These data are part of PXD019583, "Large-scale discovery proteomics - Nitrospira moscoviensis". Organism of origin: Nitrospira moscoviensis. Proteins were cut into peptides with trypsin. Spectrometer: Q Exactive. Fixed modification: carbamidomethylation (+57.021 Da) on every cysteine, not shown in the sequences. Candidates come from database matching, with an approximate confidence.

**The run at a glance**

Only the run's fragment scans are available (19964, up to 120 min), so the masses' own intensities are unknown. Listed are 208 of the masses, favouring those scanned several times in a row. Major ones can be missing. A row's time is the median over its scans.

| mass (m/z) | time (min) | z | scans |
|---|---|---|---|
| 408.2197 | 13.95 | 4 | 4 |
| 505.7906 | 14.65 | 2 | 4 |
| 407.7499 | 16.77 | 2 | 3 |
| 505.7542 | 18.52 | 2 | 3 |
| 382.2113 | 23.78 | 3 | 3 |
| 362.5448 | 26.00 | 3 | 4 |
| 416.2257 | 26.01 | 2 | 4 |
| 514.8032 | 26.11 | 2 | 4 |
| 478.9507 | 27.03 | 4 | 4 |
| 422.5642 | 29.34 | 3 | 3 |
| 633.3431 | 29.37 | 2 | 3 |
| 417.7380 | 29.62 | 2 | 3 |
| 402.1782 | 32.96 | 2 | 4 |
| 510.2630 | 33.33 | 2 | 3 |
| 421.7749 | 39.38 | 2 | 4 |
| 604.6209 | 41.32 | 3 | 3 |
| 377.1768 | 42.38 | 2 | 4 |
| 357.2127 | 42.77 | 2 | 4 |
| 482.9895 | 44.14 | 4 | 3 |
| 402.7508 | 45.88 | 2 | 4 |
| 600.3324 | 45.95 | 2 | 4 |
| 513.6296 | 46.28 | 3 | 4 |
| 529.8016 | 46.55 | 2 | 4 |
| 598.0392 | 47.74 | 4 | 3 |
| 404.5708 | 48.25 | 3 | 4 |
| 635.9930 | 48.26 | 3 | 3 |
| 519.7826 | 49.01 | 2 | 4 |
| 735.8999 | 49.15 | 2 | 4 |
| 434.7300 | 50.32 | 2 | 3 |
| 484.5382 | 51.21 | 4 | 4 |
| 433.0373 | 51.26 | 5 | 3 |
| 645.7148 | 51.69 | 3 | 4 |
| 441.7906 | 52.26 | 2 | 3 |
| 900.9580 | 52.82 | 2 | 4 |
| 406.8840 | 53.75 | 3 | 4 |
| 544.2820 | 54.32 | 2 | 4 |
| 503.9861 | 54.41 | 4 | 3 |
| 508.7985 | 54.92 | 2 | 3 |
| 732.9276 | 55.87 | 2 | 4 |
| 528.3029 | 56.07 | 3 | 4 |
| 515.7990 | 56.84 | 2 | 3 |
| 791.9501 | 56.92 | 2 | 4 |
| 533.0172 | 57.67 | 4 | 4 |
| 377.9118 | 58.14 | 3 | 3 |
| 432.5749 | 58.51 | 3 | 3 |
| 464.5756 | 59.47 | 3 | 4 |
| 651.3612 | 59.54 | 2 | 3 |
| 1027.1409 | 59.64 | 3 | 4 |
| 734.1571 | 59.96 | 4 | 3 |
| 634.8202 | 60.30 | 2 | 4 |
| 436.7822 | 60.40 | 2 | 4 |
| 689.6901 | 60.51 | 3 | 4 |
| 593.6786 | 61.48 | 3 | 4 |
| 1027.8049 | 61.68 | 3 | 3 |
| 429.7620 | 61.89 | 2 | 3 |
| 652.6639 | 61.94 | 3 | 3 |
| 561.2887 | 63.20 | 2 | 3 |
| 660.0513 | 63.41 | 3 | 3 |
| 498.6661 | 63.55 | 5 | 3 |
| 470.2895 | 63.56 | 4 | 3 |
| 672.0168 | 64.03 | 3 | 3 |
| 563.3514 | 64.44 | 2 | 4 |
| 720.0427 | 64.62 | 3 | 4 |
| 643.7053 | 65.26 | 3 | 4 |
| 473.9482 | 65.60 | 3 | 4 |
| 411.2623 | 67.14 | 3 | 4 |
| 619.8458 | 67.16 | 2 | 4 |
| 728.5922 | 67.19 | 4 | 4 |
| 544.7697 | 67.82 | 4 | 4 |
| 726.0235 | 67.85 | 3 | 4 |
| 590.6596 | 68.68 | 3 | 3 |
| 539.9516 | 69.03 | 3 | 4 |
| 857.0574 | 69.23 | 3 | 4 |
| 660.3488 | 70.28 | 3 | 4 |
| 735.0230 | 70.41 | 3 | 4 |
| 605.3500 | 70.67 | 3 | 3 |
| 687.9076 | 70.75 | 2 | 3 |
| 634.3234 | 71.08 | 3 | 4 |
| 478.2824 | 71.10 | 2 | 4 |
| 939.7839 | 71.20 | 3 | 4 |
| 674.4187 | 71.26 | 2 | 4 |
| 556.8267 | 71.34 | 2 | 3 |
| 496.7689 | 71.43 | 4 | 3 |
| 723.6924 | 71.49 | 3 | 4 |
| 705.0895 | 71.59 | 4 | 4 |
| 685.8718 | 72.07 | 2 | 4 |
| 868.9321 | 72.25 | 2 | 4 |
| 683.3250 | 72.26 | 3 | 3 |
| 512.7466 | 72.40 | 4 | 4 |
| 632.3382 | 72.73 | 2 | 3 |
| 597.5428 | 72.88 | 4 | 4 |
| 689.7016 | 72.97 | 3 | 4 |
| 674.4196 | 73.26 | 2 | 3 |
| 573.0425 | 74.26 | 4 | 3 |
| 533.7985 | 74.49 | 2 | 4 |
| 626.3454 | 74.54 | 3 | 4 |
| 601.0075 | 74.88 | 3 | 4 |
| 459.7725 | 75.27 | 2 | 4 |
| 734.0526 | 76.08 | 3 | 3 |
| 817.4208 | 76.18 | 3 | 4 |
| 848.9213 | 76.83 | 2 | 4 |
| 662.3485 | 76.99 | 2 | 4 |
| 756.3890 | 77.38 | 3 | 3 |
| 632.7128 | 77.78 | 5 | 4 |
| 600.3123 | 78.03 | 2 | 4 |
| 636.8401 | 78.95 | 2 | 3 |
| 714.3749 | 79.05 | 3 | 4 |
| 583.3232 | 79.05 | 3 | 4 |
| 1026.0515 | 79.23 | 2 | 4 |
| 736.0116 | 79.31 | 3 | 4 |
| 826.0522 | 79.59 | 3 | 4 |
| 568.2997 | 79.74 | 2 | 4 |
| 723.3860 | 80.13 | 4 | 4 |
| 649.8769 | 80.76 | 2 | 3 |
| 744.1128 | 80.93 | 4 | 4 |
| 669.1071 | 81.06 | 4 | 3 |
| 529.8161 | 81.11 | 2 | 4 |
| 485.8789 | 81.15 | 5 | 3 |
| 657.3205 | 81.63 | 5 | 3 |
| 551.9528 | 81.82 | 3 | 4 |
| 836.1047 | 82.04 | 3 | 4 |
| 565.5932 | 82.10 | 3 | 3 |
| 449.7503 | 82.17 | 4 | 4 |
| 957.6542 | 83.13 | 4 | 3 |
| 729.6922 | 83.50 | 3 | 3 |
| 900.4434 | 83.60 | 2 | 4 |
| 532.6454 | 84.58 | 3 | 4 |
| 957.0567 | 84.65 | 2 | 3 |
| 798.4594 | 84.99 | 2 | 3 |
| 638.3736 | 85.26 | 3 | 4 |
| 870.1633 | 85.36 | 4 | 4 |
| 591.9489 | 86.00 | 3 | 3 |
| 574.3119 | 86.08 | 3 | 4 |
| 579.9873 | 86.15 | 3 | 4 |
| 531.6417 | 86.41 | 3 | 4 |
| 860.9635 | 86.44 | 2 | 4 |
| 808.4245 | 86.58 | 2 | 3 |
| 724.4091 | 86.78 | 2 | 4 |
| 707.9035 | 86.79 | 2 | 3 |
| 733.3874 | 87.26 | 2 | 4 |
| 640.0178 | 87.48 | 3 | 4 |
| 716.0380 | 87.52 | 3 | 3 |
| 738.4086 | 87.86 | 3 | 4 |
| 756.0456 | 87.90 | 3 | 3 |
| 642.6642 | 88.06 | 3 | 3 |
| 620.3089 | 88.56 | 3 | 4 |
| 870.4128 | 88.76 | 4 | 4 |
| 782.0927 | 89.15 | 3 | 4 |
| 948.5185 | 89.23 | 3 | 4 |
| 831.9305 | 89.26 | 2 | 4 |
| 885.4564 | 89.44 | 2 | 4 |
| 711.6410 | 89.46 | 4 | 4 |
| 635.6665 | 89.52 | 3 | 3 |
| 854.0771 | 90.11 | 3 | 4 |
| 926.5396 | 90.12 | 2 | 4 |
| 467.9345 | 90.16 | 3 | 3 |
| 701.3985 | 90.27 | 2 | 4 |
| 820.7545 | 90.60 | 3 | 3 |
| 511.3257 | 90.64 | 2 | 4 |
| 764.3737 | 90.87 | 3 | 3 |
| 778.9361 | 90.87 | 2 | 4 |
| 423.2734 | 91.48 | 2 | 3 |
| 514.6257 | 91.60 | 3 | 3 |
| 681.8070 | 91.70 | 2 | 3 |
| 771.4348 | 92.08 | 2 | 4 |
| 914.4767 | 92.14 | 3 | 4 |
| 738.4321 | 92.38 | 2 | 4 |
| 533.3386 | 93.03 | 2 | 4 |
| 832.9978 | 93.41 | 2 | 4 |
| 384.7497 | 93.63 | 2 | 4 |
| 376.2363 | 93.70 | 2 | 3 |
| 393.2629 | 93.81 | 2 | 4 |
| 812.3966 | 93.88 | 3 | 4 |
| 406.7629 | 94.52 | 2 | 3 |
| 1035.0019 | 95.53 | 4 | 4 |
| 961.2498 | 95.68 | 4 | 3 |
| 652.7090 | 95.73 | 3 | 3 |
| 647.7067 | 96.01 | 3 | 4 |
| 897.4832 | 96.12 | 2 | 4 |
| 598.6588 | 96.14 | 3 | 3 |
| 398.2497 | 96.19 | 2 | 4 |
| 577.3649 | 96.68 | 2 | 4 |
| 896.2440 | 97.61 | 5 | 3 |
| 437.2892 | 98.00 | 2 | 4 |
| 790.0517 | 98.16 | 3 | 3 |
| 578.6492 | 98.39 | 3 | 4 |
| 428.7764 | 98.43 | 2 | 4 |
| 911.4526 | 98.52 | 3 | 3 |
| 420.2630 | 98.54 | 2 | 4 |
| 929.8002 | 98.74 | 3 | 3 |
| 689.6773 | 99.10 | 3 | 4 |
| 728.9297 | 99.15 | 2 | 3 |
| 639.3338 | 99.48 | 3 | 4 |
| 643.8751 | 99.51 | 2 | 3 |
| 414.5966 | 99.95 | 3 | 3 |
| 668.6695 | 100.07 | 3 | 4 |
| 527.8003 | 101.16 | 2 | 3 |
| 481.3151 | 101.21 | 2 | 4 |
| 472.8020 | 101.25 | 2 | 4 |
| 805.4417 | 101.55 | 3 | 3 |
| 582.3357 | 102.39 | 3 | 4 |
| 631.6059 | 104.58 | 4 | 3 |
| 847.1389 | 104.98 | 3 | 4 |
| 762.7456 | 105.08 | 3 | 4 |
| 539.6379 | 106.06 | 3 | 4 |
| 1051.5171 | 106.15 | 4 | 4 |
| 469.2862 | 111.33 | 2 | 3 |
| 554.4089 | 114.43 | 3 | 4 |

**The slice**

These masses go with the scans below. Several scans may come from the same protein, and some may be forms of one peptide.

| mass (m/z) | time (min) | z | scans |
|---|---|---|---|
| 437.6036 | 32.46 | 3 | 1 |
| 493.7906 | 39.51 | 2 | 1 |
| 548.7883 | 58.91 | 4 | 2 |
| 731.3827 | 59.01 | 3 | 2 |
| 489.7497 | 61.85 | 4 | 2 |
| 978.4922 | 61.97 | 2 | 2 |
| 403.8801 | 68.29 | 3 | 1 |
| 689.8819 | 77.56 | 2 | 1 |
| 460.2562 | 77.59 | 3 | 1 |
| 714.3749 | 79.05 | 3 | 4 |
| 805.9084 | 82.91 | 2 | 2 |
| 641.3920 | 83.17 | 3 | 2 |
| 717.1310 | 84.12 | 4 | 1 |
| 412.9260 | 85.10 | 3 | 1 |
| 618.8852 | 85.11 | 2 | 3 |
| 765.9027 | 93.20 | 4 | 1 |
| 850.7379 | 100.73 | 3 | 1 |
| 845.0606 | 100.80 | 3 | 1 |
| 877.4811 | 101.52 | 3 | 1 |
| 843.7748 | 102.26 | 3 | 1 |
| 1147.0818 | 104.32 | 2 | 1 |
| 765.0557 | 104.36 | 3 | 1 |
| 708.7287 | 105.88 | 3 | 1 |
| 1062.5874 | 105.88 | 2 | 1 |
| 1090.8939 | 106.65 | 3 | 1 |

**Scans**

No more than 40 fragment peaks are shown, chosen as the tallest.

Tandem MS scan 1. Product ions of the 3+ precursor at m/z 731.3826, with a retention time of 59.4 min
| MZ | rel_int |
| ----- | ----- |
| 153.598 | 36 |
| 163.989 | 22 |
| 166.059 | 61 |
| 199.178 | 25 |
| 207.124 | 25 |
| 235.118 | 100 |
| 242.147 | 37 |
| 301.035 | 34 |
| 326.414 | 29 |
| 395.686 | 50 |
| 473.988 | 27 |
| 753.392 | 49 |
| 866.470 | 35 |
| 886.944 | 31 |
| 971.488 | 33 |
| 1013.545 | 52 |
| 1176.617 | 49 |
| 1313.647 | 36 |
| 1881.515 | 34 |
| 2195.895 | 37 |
Peak labels: 753.392 (y(6)); 866.470 (y(7) +L); 1013.545 (y(8) +F); 1176.617 (y(9) +Y); 199.178 (a(2))
Likeliest peptide: LLPHSAYPHYFLAQIHER, possible, 60%

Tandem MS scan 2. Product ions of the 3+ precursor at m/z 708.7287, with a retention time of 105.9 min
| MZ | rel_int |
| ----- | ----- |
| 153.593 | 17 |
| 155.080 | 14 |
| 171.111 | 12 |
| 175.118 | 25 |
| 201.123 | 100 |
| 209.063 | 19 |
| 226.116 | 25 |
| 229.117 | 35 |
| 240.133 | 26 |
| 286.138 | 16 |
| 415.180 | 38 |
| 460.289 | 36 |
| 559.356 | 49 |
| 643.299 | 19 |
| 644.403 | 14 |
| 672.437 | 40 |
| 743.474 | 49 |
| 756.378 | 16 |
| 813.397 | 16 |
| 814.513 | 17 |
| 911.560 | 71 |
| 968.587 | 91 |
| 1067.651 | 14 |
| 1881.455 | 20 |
Peak labels: 175.118 (y(1) +R); 460.289 (y(4) +SVV); 559.356 (y(5) +V); 672.437 (y(6) +L); 743.474 (y(7) +A); 814.513 (y(8) +A); 911.560 (y(9) +P); 968.587 (y(10) +G); 1067.651 (y(11) +V); 229.117 (b(2) +DL); 286.138 (b(3) +G); 415.180 (b(4) +E); 643.299 (b(6) +LD); 756.378 (b(7) +I); 201.123 (a(2)); 155.080 (int GP); 171.111 (int LG); 226.116 (int GPA); 240.133 (int PAA)
Likeliest peptide: DLGELDIIGMVGPAALVSVVR, confident, 99%

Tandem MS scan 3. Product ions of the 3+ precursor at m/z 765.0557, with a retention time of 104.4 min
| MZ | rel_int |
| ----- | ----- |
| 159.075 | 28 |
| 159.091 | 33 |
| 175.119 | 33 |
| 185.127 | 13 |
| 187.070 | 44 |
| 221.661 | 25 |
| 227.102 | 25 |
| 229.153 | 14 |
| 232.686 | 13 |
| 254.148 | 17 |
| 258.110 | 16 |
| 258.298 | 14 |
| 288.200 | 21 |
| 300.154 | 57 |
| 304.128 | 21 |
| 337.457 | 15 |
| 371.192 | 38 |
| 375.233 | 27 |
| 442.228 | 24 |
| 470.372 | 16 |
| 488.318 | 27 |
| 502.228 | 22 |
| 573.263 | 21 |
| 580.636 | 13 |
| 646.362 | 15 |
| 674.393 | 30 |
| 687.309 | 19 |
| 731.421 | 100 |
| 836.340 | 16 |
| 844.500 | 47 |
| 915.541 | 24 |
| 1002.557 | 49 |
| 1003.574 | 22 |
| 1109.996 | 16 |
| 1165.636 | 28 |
Peak labels: 175.119 (y(1) +R); 288.200 (y(2) +L); 375.233 (y(3) +S); 488.318 (y(4) +I); 674.393 (y(5) +W); 731.421 (y(6) +G); 844.500 (y(7) +L); 915.541 (y(8) +A); 1002.557 (y(9) +S); 1165.636 (y(10) +Y); 187.070 (b(2) +DA); 300.154 (b(3) +L); 371.192 (b(4) +A); 442.228 (b(5) +A); 159.075 (a(2)); 185.127 (int AL); 227.102 (int PE); 502.228 (int PEFGA); 573.263 (int PEFGAA); 159.091 (imm W)
Likeliest peptide: DALAANPEFGAAYSALGWISLR, confident, 99%

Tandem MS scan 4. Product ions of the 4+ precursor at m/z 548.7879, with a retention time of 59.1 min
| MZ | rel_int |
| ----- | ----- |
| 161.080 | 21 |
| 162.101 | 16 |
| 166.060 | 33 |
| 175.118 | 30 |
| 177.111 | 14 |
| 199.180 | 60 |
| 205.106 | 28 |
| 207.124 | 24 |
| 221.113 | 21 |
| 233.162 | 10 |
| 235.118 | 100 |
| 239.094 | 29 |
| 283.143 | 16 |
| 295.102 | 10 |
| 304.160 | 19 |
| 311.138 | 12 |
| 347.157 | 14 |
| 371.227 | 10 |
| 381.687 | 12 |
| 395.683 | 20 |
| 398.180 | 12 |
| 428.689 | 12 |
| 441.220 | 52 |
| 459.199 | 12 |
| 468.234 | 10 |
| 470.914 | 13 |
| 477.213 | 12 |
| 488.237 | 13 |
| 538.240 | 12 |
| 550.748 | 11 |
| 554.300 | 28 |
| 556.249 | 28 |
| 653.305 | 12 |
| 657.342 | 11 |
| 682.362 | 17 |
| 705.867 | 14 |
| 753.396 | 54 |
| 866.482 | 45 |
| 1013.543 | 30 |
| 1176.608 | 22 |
Peak labels: 175.118 (y(1) +R); 304.160 (y(2) +E); 441.220 (y(3) +H); 221.113 (y(3)++); 554.300 (y(4) +I); 682.362 (y(5) +Q); 753.396 (y(6) +A); 866.482 (y(7) +L); 1013.543 (y(8) +F); 1176.608 (y(9) +Y); 657.342 (y(10)++ +H); 705.867 (y(11)++ +P); 470.914 (y(11)+++); 199.180 (a(2)); 207.124 (int PH-CO); 235.118 (int PH); 283.143 (int YF-CO); 311.138 (int YF); 398.180 (int YPH); 459.199 (int HSAY); 556.249 (int PHSAY); 653.305 (int PHSAYP)
Likeliest peptide: LLPHSAYPHYFLAQIHER, confident, 99%

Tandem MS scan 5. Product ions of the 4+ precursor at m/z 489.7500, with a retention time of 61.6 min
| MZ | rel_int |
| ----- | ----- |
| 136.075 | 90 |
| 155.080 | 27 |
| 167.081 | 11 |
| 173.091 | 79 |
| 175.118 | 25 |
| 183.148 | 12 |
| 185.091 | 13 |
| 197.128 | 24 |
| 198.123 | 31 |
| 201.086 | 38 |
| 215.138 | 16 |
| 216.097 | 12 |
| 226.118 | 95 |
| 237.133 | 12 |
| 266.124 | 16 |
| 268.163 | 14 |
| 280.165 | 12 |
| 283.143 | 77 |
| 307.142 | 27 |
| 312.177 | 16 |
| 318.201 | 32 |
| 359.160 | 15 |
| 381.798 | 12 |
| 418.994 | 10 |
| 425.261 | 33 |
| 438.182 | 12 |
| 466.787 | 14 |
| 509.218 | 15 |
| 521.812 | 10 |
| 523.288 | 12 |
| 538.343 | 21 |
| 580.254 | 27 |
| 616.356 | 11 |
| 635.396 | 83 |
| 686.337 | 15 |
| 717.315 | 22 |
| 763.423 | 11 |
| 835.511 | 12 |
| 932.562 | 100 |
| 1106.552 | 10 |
Peak labels: 307.142 (y(2) +CK); 438.182 (y(3) +M); 509.218 (y(4) +A); 580.254 (y(5) +A); 717.315 (y(6) +H); 359.160 (y(6)++); 1106.552 (y(9) +YLL); 686.337 (y(11)++ +HQ); 201.086 (b(2) +AE); 173.091 (a(2)); 136.075 (imm Y)
Likeliest peptide: AELTAVHQYLLHAAMCK, confident, 99%

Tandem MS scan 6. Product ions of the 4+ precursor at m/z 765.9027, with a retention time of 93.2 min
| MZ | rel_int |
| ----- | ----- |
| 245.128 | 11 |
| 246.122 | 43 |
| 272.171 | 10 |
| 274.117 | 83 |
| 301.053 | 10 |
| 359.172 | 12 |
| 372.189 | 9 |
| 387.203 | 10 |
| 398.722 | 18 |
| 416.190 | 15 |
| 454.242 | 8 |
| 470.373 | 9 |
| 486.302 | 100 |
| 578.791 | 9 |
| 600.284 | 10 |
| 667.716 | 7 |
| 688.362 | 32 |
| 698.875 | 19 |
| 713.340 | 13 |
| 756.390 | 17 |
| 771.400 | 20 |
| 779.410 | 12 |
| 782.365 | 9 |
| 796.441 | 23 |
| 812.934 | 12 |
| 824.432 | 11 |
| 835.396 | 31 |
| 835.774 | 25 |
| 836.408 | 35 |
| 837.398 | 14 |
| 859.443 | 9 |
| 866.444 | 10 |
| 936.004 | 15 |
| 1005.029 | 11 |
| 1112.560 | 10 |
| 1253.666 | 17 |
Peak labels: 272.171 (y(2) +PR); 796.441 (y(7)); 398.722 (y(7)++); 698.875 (y(13)++); 756.390 (y(14)++ +N[+0.9840]); 812.934 (y(15)++ +L); 936.004 (y(17)++ +FV); 1112.560 (y(20)++ +DTH); 835.774 (y(23)+++ +PAL); 859.443 (y(24)+++ +A); 274.117 (b(2) +SW); 387.203 (b(3) +L); 779.410 (y(7)-NH3); 246.122 (a(2)); 454.242 (int EARP)
Likeliest peptide: SWLPAPALDTHFVLN[+0.9840]GETLTVPAEARPR with an M+1 precursor, probable, 90%

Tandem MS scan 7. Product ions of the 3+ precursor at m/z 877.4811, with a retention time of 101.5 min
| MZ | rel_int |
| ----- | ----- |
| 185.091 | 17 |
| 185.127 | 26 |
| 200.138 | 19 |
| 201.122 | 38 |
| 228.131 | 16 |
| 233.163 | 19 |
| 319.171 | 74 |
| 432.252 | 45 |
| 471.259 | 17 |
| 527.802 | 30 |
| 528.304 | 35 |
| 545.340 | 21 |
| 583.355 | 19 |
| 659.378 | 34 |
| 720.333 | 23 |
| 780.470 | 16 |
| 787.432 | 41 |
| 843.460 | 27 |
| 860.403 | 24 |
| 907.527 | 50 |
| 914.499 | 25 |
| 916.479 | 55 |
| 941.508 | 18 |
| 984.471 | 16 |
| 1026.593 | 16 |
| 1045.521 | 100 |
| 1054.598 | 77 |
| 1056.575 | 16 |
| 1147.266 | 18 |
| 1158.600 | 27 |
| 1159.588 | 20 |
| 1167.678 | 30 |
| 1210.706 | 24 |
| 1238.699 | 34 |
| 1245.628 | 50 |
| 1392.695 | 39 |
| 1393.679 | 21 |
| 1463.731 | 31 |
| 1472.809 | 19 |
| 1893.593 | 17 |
Peak labels: 319.171 (y(3) +GSR); 432.252 (y(4) +L); 545.340 (y(5) +L); 659.378 (y(6) +N); 787.432 (y(7) +Q); 916.479 (y(8) +E); 1045.521 (y(9) +E); 1158.600 (y(10) +L); 1245.628 (y(11) +S); 1392.695 (y(12) +F); 1463.731 (y(13) +A); 185.127 (b(2) +LA); 583.355 (b(5) +LER); 907.527 (b(8) +PVQ); 1054.598 (b(9) +F); 527.802 (b(9)++); 1167.678 (b(10) +I); 1238.699 (b(11) +A); 1472.809 (b(13) +FS); 528.304 (y(5)-NH3); 200.138 (int VQ-CO); 201.122 (int SL); 228.131 (int VQ)
Likeliest peptide: LALERPVQFIAFSLEEQNLLGSR, confident, 99%

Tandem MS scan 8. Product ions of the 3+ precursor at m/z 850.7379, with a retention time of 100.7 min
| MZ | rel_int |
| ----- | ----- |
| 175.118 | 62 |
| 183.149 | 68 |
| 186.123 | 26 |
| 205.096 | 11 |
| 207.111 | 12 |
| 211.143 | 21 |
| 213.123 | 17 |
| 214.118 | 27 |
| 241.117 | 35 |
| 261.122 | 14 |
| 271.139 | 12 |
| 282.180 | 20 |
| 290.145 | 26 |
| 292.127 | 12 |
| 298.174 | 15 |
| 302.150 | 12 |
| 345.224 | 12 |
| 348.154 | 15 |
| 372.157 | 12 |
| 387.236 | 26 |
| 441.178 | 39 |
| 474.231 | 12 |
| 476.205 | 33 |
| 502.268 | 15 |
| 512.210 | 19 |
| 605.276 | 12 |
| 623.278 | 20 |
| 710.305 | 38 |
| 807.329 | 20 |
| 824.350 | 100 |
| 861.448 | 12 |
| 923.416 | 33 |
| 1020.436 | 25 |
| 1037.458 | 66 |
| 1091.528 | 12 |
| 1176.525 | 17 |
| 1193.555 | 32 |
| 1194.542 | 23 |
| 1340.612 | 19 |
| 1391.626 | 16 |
Peak labels: 175.118 (y(1) +R); 290.145 (y(2) +D); 476.205 (y(4) +GE); 623.278 (y(5) +F); 710.305 (y(6) +S); 824.350 (y(7) +N); 923.416 (y(8) +V); 1037.458 (y(9) +N); 1193.555 (y(11) +GV); 1340.612 (y(12) +F); 205.096 (b(2) +FG); 302.150 (b(3) +P); 502.268 (b(5) +IS); 861.448 (b(8) +PYV); 605.276 (y(5)-H2O); 807.329 (y(7)-NH3); 1020.436 (y(9)-NH3); 1176.525 (y(11)-NH3); 183.149 (int PI-CO); 186.123 (int VN-CO); 211.143 (int PI); 214.118 (int VN); 261.122 (int PY); 271.139 (int GVN); 292.127 (int SFG); 298.174 (int PIS); 348.154 (int SPY); 474.231 (int PYVN)
Likeliest peptide: FGPISPYVNM[+15.9949]SFGVNVNSFGEDR with an M+1 precursor, probable, 85%

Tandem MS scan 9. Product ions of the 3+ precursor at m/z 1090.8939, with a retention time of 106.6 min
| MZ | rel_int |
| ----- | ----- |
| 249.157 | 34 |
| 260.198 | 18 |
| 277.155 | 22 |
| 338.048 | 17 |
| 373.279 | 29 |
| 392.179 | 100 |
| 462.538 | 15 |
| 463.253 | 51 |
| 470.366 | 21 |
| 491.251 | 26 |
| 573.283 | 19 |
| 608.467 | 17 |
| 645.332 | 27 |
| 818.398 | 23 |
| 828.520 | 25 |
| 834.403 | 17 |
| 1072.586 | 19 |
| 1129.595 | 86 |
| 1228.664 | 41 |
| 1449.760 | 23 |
Peak labels: 260.198 (y(2) +LK); 373.279 (y(3) +I); 828.520 (y(7)); 1072.586 (y(9) +ED); 1129.595 (y(10) +G); 1228.664 (y(11) +V); 277.155 (b(2) +YL); 392.179 (b(3) +D); 491.251 (b(4) +V); 818.398 (b(7)-H2O); 249.157 (a(2)); 463.253 (a(4))
Likeliest peptide: YLDVPFTLADATTLTEAGYVGEDVENIILK, probable, 90%

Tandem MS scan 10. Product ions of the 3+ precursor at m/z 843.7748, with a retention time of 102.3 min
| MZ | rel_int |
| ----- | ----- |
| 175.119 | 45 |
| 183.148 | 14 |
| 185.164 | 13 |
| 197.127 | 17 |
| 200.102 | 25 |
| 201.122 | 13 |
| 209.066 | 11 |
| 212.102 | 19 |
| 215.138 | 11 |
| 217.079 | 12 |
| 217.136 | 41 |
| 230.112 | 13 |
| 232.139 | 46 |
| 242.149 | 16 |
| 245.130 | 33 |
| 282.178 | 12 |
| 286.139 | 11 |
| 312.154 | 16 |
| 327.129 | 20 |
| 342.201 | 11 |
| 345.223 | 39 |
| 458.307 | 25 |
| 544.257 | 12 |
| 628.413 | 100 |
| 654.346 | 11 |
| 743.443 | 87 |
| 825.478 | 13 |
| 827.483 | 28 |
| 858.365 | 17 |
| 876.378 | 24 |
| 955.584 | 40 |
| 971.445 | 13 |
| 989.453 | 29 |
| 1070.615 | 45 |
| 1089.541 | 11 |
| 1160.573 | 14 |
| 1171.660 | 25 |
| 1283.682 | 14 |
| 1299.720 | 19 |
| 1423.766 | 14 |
Peak labels: 175.119 (y(1) +R); 232.139 (y(2) +G); 345.223 (y(3) +I); 458.307 (y(4) +I); 628.413 (y(6) +GL); 743.443 (y(7) +D); 955.584 (y(9) +LV); 1070.615 (y(10) +D); 1171.660 (y(11) +T); 1299.720 (y(12) +Q); 827.483 (y(16)++); 245.130 (b(2) +LM); 876.378 (b(9)); 989.453 (b(10) +I); 825.478 (y(8)-NH3); 1423.766 (y(14)-H2O); 858.365 (b(9)-H2O); 971.445 (b(10)-H2O); 217.136 (a(2)); 200.102 (int AQ); 212.102 (int QT-H2O); 217.079 (int TD); 230.112 (int QT); 242.149 (int VAA); 286.139 (int DGL); 342.201 (int EIV)
Likeliest peptide: LMEGASGTEIVAAQTDLVDGLIIGR, confident, 99%

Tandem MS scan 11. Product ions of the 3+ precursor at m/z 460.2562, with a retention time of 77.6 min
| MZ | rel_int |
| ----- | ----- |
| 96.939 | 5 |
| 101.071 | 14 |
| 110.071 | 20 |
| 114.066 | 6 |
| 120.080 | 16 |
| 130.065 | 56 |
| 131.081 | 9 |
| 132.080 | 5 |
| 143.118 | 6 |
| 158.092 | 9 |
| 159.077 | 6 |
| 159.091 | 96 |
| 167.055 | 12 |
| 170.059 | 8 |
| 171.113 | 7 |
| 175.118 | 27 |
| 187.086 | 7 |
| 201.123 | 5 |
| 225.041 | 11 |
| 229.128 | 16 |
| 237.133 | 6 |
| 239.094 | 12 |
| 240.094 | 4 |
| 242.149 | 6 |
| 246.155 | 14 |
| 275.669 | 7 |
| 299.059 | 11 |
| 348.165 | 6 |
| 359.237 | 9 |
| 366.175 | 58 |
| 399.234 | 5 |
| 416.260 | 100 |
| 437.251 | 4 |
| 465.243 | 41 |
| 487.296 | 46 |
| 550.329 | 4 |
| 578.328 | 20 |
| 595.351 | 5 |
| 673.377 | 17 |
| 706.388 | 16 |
Peak labels: 175.118 (y(1) +R); 246.155 (y(2) +A); 359.237 (y(3) +L); 416.260 (y(4) +G); 487.296 (y(5) +A); 673.377 (y(6) +W); 366.175 (b(3) +DLH); 465.243 (b(4) +V); 578.328 (b(5) +L); 706.388 (b(6) +Q); 158.092 (y(1)-NH3); 229.128 (y(2)-NH3); 399.234 (y(4)-NH3); 348.165 (b(3)-H2O); 201.123 (a(2)); 437.251 (a(4)); 550.329 (a(5)); 143.118 (int GL-CO); 171.113 (int GL); 237.133 (int HV); 242.149 (int LQ); 101.071 (imm Q); 110.071 (imm H); 159.091 (imm W)
Likeliest peptide: DLHVLQWAGLAR, confident, 99%

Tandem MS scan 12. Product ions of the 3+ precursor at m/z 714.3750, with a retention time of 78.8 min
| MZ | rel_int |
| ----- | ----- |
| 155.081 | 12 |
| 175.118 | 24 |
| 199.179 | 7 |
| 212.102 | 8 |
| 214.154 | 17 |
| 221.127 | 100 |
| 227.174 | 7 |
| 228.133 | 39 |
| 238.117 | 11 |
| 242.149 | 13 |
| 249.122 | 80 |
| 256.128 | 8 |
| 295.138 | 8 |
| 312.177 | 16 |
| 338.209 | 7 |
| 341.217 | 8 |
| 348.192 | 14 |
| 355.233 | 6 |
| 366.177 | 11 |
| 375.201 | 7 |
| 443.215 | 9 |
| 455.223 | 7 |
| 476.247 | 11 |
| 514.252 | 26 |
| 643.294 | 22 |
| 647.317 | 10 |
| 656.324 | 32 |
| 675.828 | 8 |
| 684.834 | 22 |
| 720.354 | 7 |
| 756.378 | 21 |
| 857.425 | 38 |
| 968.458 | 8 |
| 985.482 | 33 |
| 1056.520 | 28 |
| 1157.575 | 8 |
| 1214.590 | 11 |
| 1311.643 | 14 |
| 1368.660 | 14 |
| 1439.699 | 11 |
Peak labels: 175.118 (y(1) +R); 312.177 (y(2) +H); 443.215 (y(3) +M); 514.252 (y(4) +A); 643.294 (y(5) +E); 756.378 (y(6) +L); 857.425 (y(7) +T); 985.482 (y(8) +Q); 1056.520 (y(9) +A); 1157.575 (y(10) +T); 1214.590 (y(11) +G); 1311.643 (y(12) +P); 656.324 (y(12)++); 1368.660 (y(13) +G); 684.834 (y(13)++); 1439.699 (y(14) +A); 720.354 (y(14)++); 249.122 (b(2) +TF); 348.192 (b(3) +V); 476.247 (b(4) +Q); 968.458 (y(8)-NH3); 647.317 (y(12)-H2O++); 675.828 (y(13)-H2O++); 221.127 (a(2)); 155.081 (int GP); 199.179 (int IL-CO); 212.102 (int GPG); 214.154 (int QI-CO); 227.174 (int IL); 228.133 (int VQ); 238.117 (int PGT-H2O); 242.149 (int QI); 256.128 (int PGT); 341.217 (int VQI); 355.233 (int QIL); 375.201 (int FVQ); 455.223 (int PGTAQ)
Likeliest peptide: TFVQILAGPGTAQTLEAMHR, confident, 99%

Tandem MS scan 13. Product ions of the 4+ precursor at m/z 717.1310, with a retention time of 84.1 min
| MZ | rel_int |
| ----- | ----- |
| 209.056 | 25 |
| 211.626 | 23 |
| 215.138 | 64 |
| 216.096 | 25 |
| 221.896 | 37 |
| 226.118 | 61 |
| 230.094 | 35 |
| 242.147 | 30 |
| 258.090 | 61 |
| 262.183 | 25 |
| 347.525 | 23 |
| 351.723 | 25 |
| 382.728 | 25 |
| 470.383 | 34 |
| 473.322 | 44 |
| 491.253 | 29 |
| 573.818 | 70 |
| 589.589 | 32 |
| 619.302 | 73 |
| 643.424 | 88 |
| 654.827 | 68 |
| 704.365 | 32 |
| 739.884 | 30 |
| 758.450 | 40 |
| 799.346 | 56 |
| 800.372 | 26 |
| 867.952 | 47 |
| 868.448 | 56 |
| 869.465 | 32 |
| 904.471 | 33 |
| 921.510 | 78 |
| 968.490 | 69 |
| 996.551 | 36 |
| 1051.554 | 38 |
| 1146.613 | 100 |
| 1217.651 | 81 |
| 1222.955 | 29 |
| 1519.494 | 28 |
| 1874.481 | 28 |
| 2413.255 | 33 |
Peak labels: 473.322 (y(4)); 643.424 (y(6) +GI); 758.450 (y(7) +D); 921.510 (y(8) +Y); 1146.613 (y(10) +PQ); 573.818 (y(10)++); 1217.651 (y(11) +A); 242.147 (b(3) +AGI); 739.884 (b(14)++); 904.471 (y(8)-NH3); 1051.554 (y(20)-NH3++)
Likeliest peptide: AGIPCTFVGHPLLDAVAPQYDGIGLRK, probable, 90%

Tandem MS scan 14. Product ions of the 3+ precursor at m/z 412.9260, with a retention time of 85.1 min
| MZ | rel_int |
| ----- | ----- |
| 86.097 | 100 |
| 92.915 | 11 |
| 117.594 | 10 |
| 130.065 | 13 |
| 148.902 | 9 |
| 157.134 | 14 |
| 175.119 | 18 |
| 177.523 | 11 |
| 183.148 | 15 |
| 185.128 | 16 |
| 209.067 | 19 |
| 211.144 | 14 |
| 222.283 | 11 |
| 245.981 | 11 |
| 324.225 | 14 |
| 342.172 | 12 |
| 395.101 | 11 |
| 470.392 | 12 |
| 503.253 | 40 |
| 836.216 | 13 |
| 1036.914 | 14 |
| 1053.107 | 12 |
Peak labels: 175.119 (y(1) +R); 503.253 (y(5)); 185.128 (b(2) +AL); 157.134 (a(2)); 183.148 (int LP-CO); 211.144 (int LP); 86.097 (imm L/I)
Likeliest peptide: ALLPILLGAAER, probable, 90%

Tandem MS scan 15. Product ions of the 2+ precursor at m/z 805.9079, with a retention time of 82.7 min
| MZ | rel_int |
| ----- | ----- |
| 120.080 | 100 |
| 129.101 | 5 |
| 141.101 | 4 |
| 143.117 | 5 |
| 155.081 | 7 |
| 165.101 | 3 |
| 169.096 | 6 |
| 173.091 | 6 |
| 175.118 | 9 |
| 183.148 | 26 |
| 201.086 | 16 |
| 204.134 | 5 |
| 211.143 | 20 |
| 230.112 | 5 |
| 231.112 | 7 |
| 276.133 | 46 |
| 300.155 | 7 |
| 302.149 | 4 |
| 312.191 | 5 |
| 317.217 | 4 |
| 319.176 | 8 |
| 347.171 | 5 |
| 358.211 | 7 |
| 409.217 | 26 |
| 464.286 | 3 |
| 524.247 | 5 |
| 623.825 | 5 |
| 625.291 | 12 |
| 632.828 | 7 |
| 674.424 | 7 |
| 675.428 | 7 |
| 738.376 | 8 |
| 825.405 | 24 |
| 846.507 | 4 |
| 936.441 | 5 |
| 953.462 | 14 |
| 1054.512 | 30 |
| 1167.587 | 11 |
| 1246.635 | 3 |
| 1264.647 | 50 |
Peak labels: 175.118 (y(1) +R); 409.217 (y(3) +SF); 524.247 (y(4) +D); 625.291 (y(5) +T); 738.376 (y(6) +I); 825.405 (y(7) +S); 953.462 (y(8) +Q); 1054.512 (y(9) +T); 1167.587 (y(10) +L); 1264.647 (y(11) +P); 632.828 (y(11)++); 276.133 (b(3) +AGF); 347.171 (b(4) +A); 936.441 (y(8)-NH3); 1246.635 (y(11)-H2O); 623.825 (y(11)-H2O++); 319.176 (a(4)); 141.101 (int AP-CO); 169.096 (int AP); 183.148 (int PL-CO); 211.143 (int PL); 230.112 (int TQ); 312.191 (int PLT); 120.080 (imm F)
Likeliest peptide: AGFAPLTQSITDSFR, confident, 99%

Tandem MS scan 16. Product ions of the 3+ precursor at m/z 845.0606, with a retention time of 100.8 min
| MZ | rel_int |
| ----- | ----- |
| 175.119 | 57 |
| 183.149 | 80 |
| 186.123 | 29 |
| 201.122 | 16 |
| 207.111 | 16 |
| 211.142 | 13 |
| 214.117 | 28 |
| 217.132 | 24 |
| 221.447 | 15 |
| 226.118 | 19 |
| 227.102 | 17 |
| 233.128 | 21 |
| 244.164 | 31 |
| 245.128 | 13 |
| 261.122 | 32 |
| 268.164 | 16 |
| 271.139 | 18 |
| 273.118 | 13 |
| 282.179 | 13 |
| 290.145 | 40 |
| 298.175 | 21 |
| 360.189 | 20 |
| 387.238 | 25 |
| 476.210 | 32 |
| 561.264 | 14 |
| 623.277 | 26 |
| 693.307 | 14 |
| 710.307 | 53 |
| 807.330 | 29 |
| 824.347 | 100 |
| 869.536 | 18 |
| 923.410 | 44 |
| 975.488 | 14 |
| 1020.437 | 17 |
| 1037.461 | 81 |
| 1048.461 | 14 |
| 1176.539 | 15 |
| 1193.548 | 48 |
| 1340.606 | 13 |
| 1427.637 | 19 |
Peak labels: 175.119 (y(1) +R); 290.145 (y(2) +D); 476.210 (y(4) +GE); 623.277 (y(5) +F); 710.307 (y(6) +S); 824.347 (y(7) +N); 923.410 (y(8) +V); 1037.461 (y(9) +N); 1340.606 (y(12) +FGV); 1427.637 (y(13) +S); 975.488 (b(9)); 1193.548 (b(11) +MS); 273.118 (y(2)-NH3); 807.330 (y(7)-NH3); 1020.437 (y(9)-NH3); 1176.539 (b(11)-NH3); 183.149 (int PI-CO); 186.123 (int VN-CO); 201.122 (int IS); 211.142 (int PI); 214.117 (int VN); 233.128 (int PY-CO); 261.122 (int PY); 268.164 (int GPI); 271.139 (int GVN); 298.175 (int PIS); 360.189 (int PYV)
Likeliest peptide: FGPISPYVNMSFGVNVNSFGEDR, confident, 99%

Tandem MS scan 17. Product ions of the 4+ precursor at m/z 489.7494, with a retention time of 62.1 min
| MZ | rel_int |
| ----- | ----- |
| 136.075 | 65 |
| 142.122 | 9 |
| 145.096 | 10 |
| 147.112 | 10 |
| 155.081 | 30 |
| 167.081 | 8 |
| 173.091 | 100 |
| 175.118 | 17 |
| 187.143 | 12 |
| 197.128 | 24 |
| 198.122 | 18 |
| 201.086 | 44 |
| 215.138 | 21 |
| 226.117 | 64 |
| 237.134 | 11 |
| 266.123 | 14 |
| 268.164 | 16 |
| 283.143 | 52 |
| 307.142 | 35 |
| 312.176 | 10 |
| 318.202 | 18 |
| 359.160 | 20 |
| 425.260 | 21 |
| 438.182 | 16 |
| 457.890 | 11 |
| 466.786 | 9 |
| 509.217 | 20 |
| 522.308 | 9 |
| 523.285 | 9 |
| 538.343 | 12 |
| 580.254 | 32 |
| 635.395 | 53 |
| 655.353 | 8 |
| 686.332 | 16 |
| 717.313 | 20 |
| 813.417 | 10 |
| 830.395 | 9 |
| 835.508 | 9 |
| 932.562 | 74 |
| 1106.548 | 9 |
Same precursor as scan 5 and at about the same time. Shared peaks include that scan's y(2), y(3), y(4), y(5), y(6), y(6)++, y(9) and y(11)++.
Peak labels: 147.112 (y(1) +K); 307.142 (y(2) +C); 438.182 (y(3) +M); 509.217 (y(4) +A); 580.254 (y(5) +A); 717.313 (y(6) +H); 359.160 (y(6)++); 830.395 (y(7) +L); 1106.548 (y(9) +YL); 686.332 (y(11)++ +HQ); 457.890 (y(11)+++); 201.086 (b(2) +AE); 173.091 (a(2)); 187.143 (int LT-CO); 197.128 (int LT-H2O); 215.138 (int LT); 237.134 (int VH); 266.123 (int HQ); 136.075 (imm Y)
Likeliest peptide: AELTAVHQYLLHAAMCK, confident, 99%

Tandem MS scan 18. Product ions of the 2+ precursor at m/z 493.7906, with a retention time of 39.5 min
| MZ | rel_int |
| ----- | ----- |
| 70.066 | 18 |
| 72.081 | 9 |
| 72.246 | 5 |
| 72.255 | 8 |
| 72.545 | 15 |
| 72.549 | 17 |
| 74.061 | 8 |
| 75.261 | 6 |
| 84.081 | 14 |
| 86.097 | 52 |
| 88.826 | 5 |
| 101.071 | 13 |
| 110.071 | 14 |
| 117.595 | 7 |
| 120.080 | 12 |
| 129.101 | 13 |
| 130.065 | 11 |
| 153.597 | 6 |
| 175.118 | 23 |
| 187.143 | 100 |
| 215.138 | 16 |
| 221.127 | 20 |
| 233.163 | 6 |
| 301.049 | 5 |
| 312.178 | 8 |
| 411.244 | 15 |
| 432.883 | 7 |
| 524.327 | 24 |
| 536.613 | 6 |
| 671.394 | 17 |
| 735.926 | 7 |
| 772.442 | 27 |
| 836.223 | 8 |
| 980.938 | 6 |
Peak labels: 175.118 (y(1) +R); 312.178 (y(2) +H); 411.244 (y(3) +V); 524.327 (y(4) +L); 671.394 (y(5) +F); 772.442 (y(6) +T); 215.138 (b(2) +TL); 74.061 (a(1)); 187.143 (a(2)); 72.081 (imm V); 86.097 (imm L/I); 110.071 (imm H); 120.080 (imm F)
Likeliest peptide: TLTFLVHR, confident, 99%

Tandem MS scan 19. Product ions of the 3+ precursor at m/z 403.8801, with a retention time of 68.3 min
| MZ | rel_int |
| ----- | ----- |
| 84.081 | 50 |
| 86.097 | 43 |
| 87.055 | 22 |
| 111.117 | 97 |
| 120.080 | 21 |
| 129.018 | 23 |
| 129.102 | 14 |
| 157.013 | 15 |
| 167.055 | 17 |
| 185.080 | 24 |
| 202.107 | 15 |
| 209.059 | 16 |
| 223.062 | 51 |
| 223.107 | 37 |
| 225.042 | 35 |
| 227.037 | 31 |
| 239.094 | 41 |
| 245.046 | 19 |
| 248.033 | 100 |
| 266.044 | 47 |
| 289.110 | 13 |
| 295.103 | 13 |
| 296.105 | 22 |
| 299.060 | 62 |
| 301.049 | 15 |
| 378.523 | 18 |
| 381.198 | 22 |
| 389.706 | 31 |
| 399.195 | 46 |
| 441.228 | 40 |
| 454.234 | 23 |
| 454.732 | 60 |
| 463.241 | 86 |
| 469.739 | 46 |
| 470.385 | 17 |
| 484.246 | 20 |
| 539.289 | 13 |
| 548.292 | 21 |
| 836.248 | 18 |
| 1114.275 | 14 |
Peak labels: -
Likeliest peptide: unassigned

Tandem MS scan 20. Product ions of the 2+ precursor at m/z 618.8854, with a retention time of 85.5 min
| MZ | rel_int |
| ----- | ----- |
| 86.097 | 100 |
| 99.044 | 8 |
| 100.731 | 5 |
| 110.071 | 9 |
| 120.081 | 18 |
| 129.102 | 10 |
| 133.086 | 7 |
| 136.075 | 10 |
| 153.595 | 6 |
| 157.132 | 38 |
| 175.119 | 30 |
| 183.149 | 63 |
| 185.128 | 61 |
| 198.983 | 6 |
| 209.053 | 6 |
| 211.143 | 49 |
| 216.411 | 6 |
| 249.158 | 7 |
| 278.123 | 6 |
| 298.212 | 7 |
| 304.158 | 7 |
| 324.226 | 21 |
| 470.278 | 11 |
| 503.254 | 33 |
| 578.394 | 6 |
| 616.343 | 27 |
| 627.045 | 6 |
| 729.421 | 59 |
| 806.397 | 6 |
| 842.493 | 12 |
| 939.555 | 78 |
Same neutral mass as scan 14, in a different charge state and at about the same time. Recurring here: that scan's b(2), y(1) and y(5).
Peak labels: 175.119 (y(1) +R); 304.158 (y(2) +E); 503.254 (y(5) +GAA); 616.343 (y(6) +L); 729.421 (y(7) +L); 842.493 (y(8) +I); 939.555 (y(9) +P); 470.278 (y(9)++); 185.128 (b(2) +AL); 298.212 (b(3) +L); 157.132 (a(2)); 183.149 (int LP-CO); 211.143 (int LP); 324.226 (int LLP); 86.097 (imm L/I)
Likeliest peptide: ALLPILLGAAER, confident, 99%

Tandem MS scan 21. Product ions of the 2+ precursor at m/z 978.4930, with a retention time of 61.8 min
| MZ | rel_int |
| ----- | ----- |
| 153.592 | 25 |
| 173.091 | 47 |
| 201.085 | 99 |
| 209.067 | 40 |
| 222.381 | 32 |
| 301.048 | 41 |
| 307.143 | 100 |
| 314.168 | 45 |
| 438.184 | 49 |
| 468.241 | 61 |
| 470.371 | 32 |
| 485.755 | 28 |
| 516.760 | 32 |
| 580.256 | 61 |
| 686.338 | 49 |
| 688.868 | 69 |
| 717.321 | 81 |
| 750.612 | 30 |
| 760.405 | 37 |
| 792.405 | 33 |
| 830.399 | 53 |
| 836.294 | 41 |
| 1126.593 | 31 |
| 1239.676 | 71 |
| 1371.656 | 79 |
The same neutral mass as scan 5, at another charge and at about the same time. Recurring here: scan 5's b(2), y(2), y(3), y(5), y(6) and y(11)++.
Peak labels: 307.143 (y(2) +CK); 438.184 (y(3) +M); 580.256 (y(5) +AA); 717.321 (y(6) +H); 830.399 (y(7) +L); 1371.656 (y(11)); 686.338 (y(11)++); 201.085 (b(2) +AE); 314.168 (b(3) +L); 1126.593 (b(10)); 1239.676 (b(11) +L); 688.868 (b(12)++ +H); 468.241 (b(5)-H2O); 173.091 (a(2))
Likeliest peptide: AELTAVHQYLLHAAMCK, confident, 99%

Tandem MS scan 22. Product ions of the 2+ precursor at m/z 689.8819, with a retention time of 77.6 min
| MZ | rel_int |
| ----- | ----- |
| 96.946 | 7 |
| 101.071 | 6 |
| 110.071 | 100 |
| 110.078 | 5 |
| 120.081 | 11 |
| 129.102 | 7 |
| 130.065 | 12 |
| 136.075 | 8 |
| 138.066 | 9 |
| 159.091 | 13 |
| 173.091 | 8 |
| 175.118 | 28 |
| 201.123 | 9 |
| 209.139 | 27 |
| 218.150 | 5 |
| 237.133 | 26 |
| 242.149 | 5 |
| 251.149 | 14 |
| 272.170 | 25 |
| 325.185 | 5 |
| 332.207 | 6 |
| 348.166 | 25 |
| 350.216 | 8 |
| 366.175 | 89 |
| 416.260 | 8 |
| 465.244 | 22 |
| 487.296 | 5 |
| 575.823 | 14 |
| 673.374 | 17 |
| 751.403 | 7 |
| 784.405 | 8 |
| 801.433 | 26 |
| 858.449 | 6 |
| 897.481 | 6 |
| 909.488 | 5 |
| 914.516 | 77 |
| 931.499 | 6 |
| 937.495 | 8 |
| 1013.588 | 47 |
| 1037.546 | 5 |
The same neutral mass as scan 11, in a different charge state and at about the same time. The peaks in common include scan 11's b(3), b(4), y(1), y(4), y(5) and y(6).
Peak labels: 175.118 (y(1) +R); 416.260 (y(4) +GLA); 487.296 (y(5) +A); 673.374 (y(6) +W); 801.433 (y(7) +Q); 914.516 (y(8) +L); 1013.588 (y(9) +V); 575.823 (y(10)++ +H); 366.175 (b(3) +DLH); 465.244 (b(4) +V); 784.405 (y(7)-NH3); 348.166 (b(3)-H2O); 201.123 (a(2)); 209.139 (int HV-CO); 237.133 (int HV); 242.149 (int LQ); 251.149 (int LH); 350.216 (int LHV); 101.071 (imm Q); 110.071 (imm H); 159.091 (imm W)
Likeliest peptide: DLHVLQWAGLAR, confident, 99%

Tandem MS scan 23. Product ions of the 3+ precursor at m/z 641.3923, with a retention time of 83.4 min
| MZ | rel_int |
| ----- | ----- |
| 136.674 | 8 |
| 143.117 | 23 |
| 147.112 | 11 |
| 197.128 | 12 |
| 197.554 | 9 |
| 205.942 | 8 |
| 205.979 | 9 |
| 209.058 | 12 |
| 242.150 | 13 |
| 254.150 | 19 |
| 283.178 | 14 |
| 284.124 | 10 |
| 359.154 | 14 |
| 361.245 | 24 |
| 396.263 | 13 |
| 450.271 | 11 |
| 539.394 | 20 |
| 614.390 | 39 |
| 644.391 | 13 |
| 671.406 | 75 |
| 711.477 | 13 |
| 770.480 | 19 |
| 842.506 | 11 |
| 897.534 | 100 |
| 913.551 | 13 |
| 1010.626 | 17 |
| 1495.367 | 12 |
Peak labels: 147.112 (y(1) +K); 361.245 (y(3) +LT); 614.390 (y(6) +PGV); 671.406 (y(7) +G); 770.480 (y(8) +V); 539.394 (b(5)); 711.477 (b(7) +TA); 897.534 (b(9) +AD); 1010.626 (b(10) +I); 242.150 (int AAV); 254.150 (int VGP); 359.154 (int TAAD)
Likeliest peptide: KLLALTAADIAAVGPGVLTK, probable, 90%

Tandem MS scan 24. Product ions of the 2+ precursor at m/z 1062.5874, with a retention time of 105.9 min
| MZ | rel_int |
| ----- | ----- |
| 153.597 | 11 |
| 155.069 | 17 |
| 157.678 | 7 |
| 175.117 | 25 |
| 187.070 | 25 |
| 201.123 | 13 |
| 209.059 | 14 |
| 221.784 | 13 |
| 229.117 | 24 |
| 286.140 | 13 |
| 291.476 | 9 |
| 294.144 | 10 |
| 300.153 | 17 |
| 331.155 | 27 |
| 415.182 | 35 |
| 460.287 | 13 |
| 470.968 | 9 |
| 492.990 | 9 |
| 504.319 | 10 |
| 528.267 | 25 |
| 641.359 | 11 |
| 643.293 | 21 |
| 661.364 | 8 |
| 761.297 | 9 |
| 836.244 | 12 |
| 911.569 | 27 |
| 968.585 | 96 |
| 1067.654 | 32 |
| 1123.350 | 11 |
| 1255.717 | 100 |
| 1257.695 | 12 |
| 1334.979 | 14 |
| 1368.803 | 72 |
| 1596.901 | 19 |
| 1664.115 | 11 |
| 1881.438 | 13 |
The same neutral mass as scan 2, at another charge and at about the same time. Shared peaks include that scan's b(3), b(4), b(6), y(1), y(4), y(9), y(10) and y(11).
Peak labels: 175.117 (y(1) +R); 460.287 (y(4) +SVV); 911.569 (y(9)); 968.585 (y(10) +G); 1067.654 (y(11) +V); 1255.717 (y(13) +GM); 1368.803 (y(14) +I); 1596.901 (y(16) +DI); 229.117 (b(2) +DL); 286.140 (b(3) +G); 415.182 (b(4) +E); 528.267 (b(5) +L); 643.293 (b(6) +D); 201.123 (a(2)); 187.070 (int GE); 300.153 (int LGE)
Likeliest peptide: DLGELDIIGMVGPAALVSVVR, confident, 99%

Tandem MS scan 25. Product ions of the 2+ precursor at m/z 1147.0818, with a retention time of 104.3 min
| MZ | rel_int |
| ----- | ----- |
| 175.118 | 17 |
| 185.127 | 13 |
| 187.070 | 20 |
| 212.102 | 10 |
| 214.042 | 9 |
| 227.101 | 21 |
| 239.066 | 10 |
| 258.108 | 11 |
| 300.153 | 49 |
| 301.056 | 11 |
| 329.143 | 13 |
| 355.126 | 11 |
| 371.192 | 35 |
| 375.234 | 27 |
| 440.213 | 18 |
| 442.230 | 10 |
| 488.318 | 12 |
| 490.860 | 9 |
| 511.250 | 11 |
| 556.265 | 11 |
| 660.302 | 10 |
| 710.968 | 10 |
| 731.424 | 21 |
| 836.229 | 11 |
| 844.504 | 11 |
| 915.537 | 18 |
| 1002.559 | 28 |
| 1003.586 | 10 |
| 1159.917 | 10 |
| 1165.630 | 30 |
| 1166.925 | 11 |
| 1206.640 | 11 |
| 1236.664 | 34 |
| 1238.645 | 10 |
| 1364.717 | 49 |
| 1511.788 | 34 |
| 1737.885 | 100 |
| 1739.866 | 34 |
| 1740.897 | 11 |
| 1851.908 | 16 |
The same neutral mass as scan 3, in a different charge state and at about the same time. The peaks in common include that scan's y(1), y(3), y(4), y(6), y(7), y(8), y(9) and y(10).
Peak labels: 175.118 (y(1) +R); 375.234 (y(3) +SL); 488.318 (y(4) +I); 731.424 (y(6) +GW); 844.504 (y(7) +L); 915.537 (y(8) +A); 1002.559 (y(9) +S); 1165.630 (y(10) +Y); 1236.664 (y(11) +A); 1364.717 (y(13) +GA); 1511.788 (y(14) +F); 1737.885 (y(16) +PE); 1851.908 (y(17) +N); 187.070 (b(2) +DA); 300.153 (b(3) +L); 371.192 (b(4) +A); 442.230 (b(5) +A); 556.265 (b(6) +N); 185.127 (int AL); 212.102 (int NP); 227.101 (int PE)
Likeliest peptide: DALAANPEFGAAYSALGWISLR, confident, 99%

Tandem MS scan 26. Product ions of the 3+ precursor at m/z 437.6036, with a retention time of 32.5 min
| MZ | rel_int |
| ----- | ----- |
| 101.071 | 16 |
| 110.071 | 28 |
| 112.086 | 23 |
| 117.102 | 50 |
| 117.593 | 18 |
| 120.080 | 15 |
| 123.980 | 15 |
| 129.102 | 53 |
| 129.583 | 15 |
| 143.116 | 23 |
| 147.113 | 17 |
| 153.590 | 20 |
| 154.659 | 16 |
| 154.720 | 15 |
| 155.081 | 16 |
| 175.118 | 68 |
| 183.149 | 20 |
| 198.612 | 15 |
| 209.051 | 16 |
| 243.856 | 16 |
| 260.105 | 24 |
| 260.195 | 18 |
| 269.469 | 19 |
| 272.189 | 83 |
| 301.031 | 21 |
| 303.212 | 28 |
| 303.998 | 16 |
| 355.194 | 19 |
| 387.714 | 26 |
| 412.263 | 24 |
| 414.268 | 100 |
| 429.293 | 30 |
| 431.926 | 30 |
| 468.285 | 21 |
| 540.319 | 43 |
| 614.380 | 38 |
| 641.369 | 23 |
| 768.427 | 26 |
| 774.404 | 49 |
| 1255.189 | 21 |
Peak labels: 175.118 (y(1) +R); 272.189 (y(4)++ +VIR); 412.263 (b(4)); 540.319 (b(5) +Q); 768.427 (b(7) +LD); 641.369 (y(5)-NH3); 431.926 (parent-NH3+++); 101.071 (imm Q); 112.086 (imm R-NH3)
Likeliest peptide: RIAAQLDVIRR, probable, 90%

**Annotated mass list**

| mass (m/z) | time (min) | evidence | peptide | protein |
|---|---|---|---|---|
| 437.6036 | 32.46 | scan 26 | RIAAQLDVIRR | glnD |
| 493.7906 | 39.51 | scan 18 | TLTFLVHR | glnD |
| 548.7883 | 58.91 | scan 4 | LLPHSAYPHYFLAQIHER | Uncharacterized protein (A0A0K2GK44) |
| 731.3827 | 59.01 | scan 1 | LLPHSAYPHYFLAQIHER (uncertain) | Uncharacterized protein (A0A0K2GK44), if the peptide is right |
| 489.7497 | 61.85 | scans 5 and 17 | AELTAVHQYLLHAAMCK | bfrA |
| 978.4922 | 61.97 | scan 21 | AELTAVHQYLLHAAMCK | bfrA |
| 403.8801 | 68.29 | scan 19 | unassigned | - |
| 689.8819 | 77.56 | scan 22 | DLHVLQWAGLAR | glnD |
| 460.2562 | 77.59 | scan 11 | DLHVLQWAGLAR | glnD |
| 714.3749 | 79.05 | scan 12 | TFVQILAGPGTAQTLEAMHR | glnD |
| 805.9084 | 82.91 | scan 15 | AGFAPLTQSITDSFR | Outer membrane protein beta-barrel domain-containing protein (A0A0K2G798) |
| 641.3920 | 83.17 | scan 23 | KLLALTAADIAAVGPGVLTK | glnD |
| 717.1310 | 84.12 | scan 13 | AGIPCTFVGHPLLDAVAPQYDGIGLRK | lpxB |
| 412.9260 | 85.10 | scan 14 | ALLPILLGAAER | lpxB |
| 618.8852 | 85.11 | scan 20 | ALLPILLGAAER | lpxB |
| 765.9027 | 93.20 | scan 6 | SWLPAPALDTHFVLN[+0.9840]GETLTVPAEARPR with an M+1 precursor | glnD |
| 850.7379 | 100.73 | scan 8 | FGPISPYVNM[+15.9949]SFGVNVNSFGEDR with an M+1 precursor | Outer membrane protein beta-barrel domain-containing protein (A0A0K2G798) |
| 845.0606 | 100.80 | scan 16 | FGPISPYVNMSFGVNVNSFGEDR | Outer membrane protein beta-barrel domain-containing protein (A0A0K2G798) |
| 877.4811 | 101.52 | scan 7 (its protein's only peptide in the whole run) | LALERPVQFIAFSLEEQNLLGSR | Peptidase, M28 family (A0A0K2G6Q6) (rests on one peptide) |
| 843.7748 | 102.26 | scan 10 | LMEGASGTEIVAAQTDLVDGLIIGR | glnD |
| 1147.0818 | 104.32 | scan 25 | DALAANPEFGAAYSALGWISLR | Uncharacterized protein (A0A0K2GK44) |
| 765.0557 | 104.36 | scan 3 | DALAANPEFGAAYSALGWISLR | Uncharacterized protein (A0A0K2GK44) |
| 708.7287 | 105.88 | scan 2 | DLGELDIIGMVGPAALVSVVR | lpxB |
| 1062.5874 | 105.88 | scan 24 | DLGELDIIGMVGPAALVSVVR | lpxB |
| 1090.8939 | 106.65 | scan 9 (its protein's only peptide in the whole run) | YLDVPFTLADATTLTEAGYVGEDVENIILK | clpX (rests on one peptide) |

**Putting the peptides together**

- Scans 2, 13, 14, 20 and 24: 3 peptides of Lipid-A-disaccharide synthase (lpxB, A0A0K2GG48). These scans cover residues 51-71, 151-177 and 201-212 of its 376 residues.
- Scans 3, 4 and 25: 2 peptides of Uncharacterized protein (NITMOv2_4861, A0A0K2GK44). These scans cover residues 125-142 and 257-278 of its 351 residues. Scan 1 may belong here too.
- Scans 6, 10, 11, 12, 18, 22, 23 and 26: 7 peptides of Bifunctional uridylyltransferase/uridylyl-removing enzyme (glnD, A0A0K2GAR8). These scans cover residues 32-56, 218-229, 336-363, 413-432, 535-542, 576-595 and 668-678 of its 891 residues.
- Scans 8, 15 and 16: 2 peptides of Outer membrane protein beta-barrel domain-containing protein (NITMOv2_0306, A0A0K2G798). These scans cover residues 50-64 and 126-148 of its 215 residues.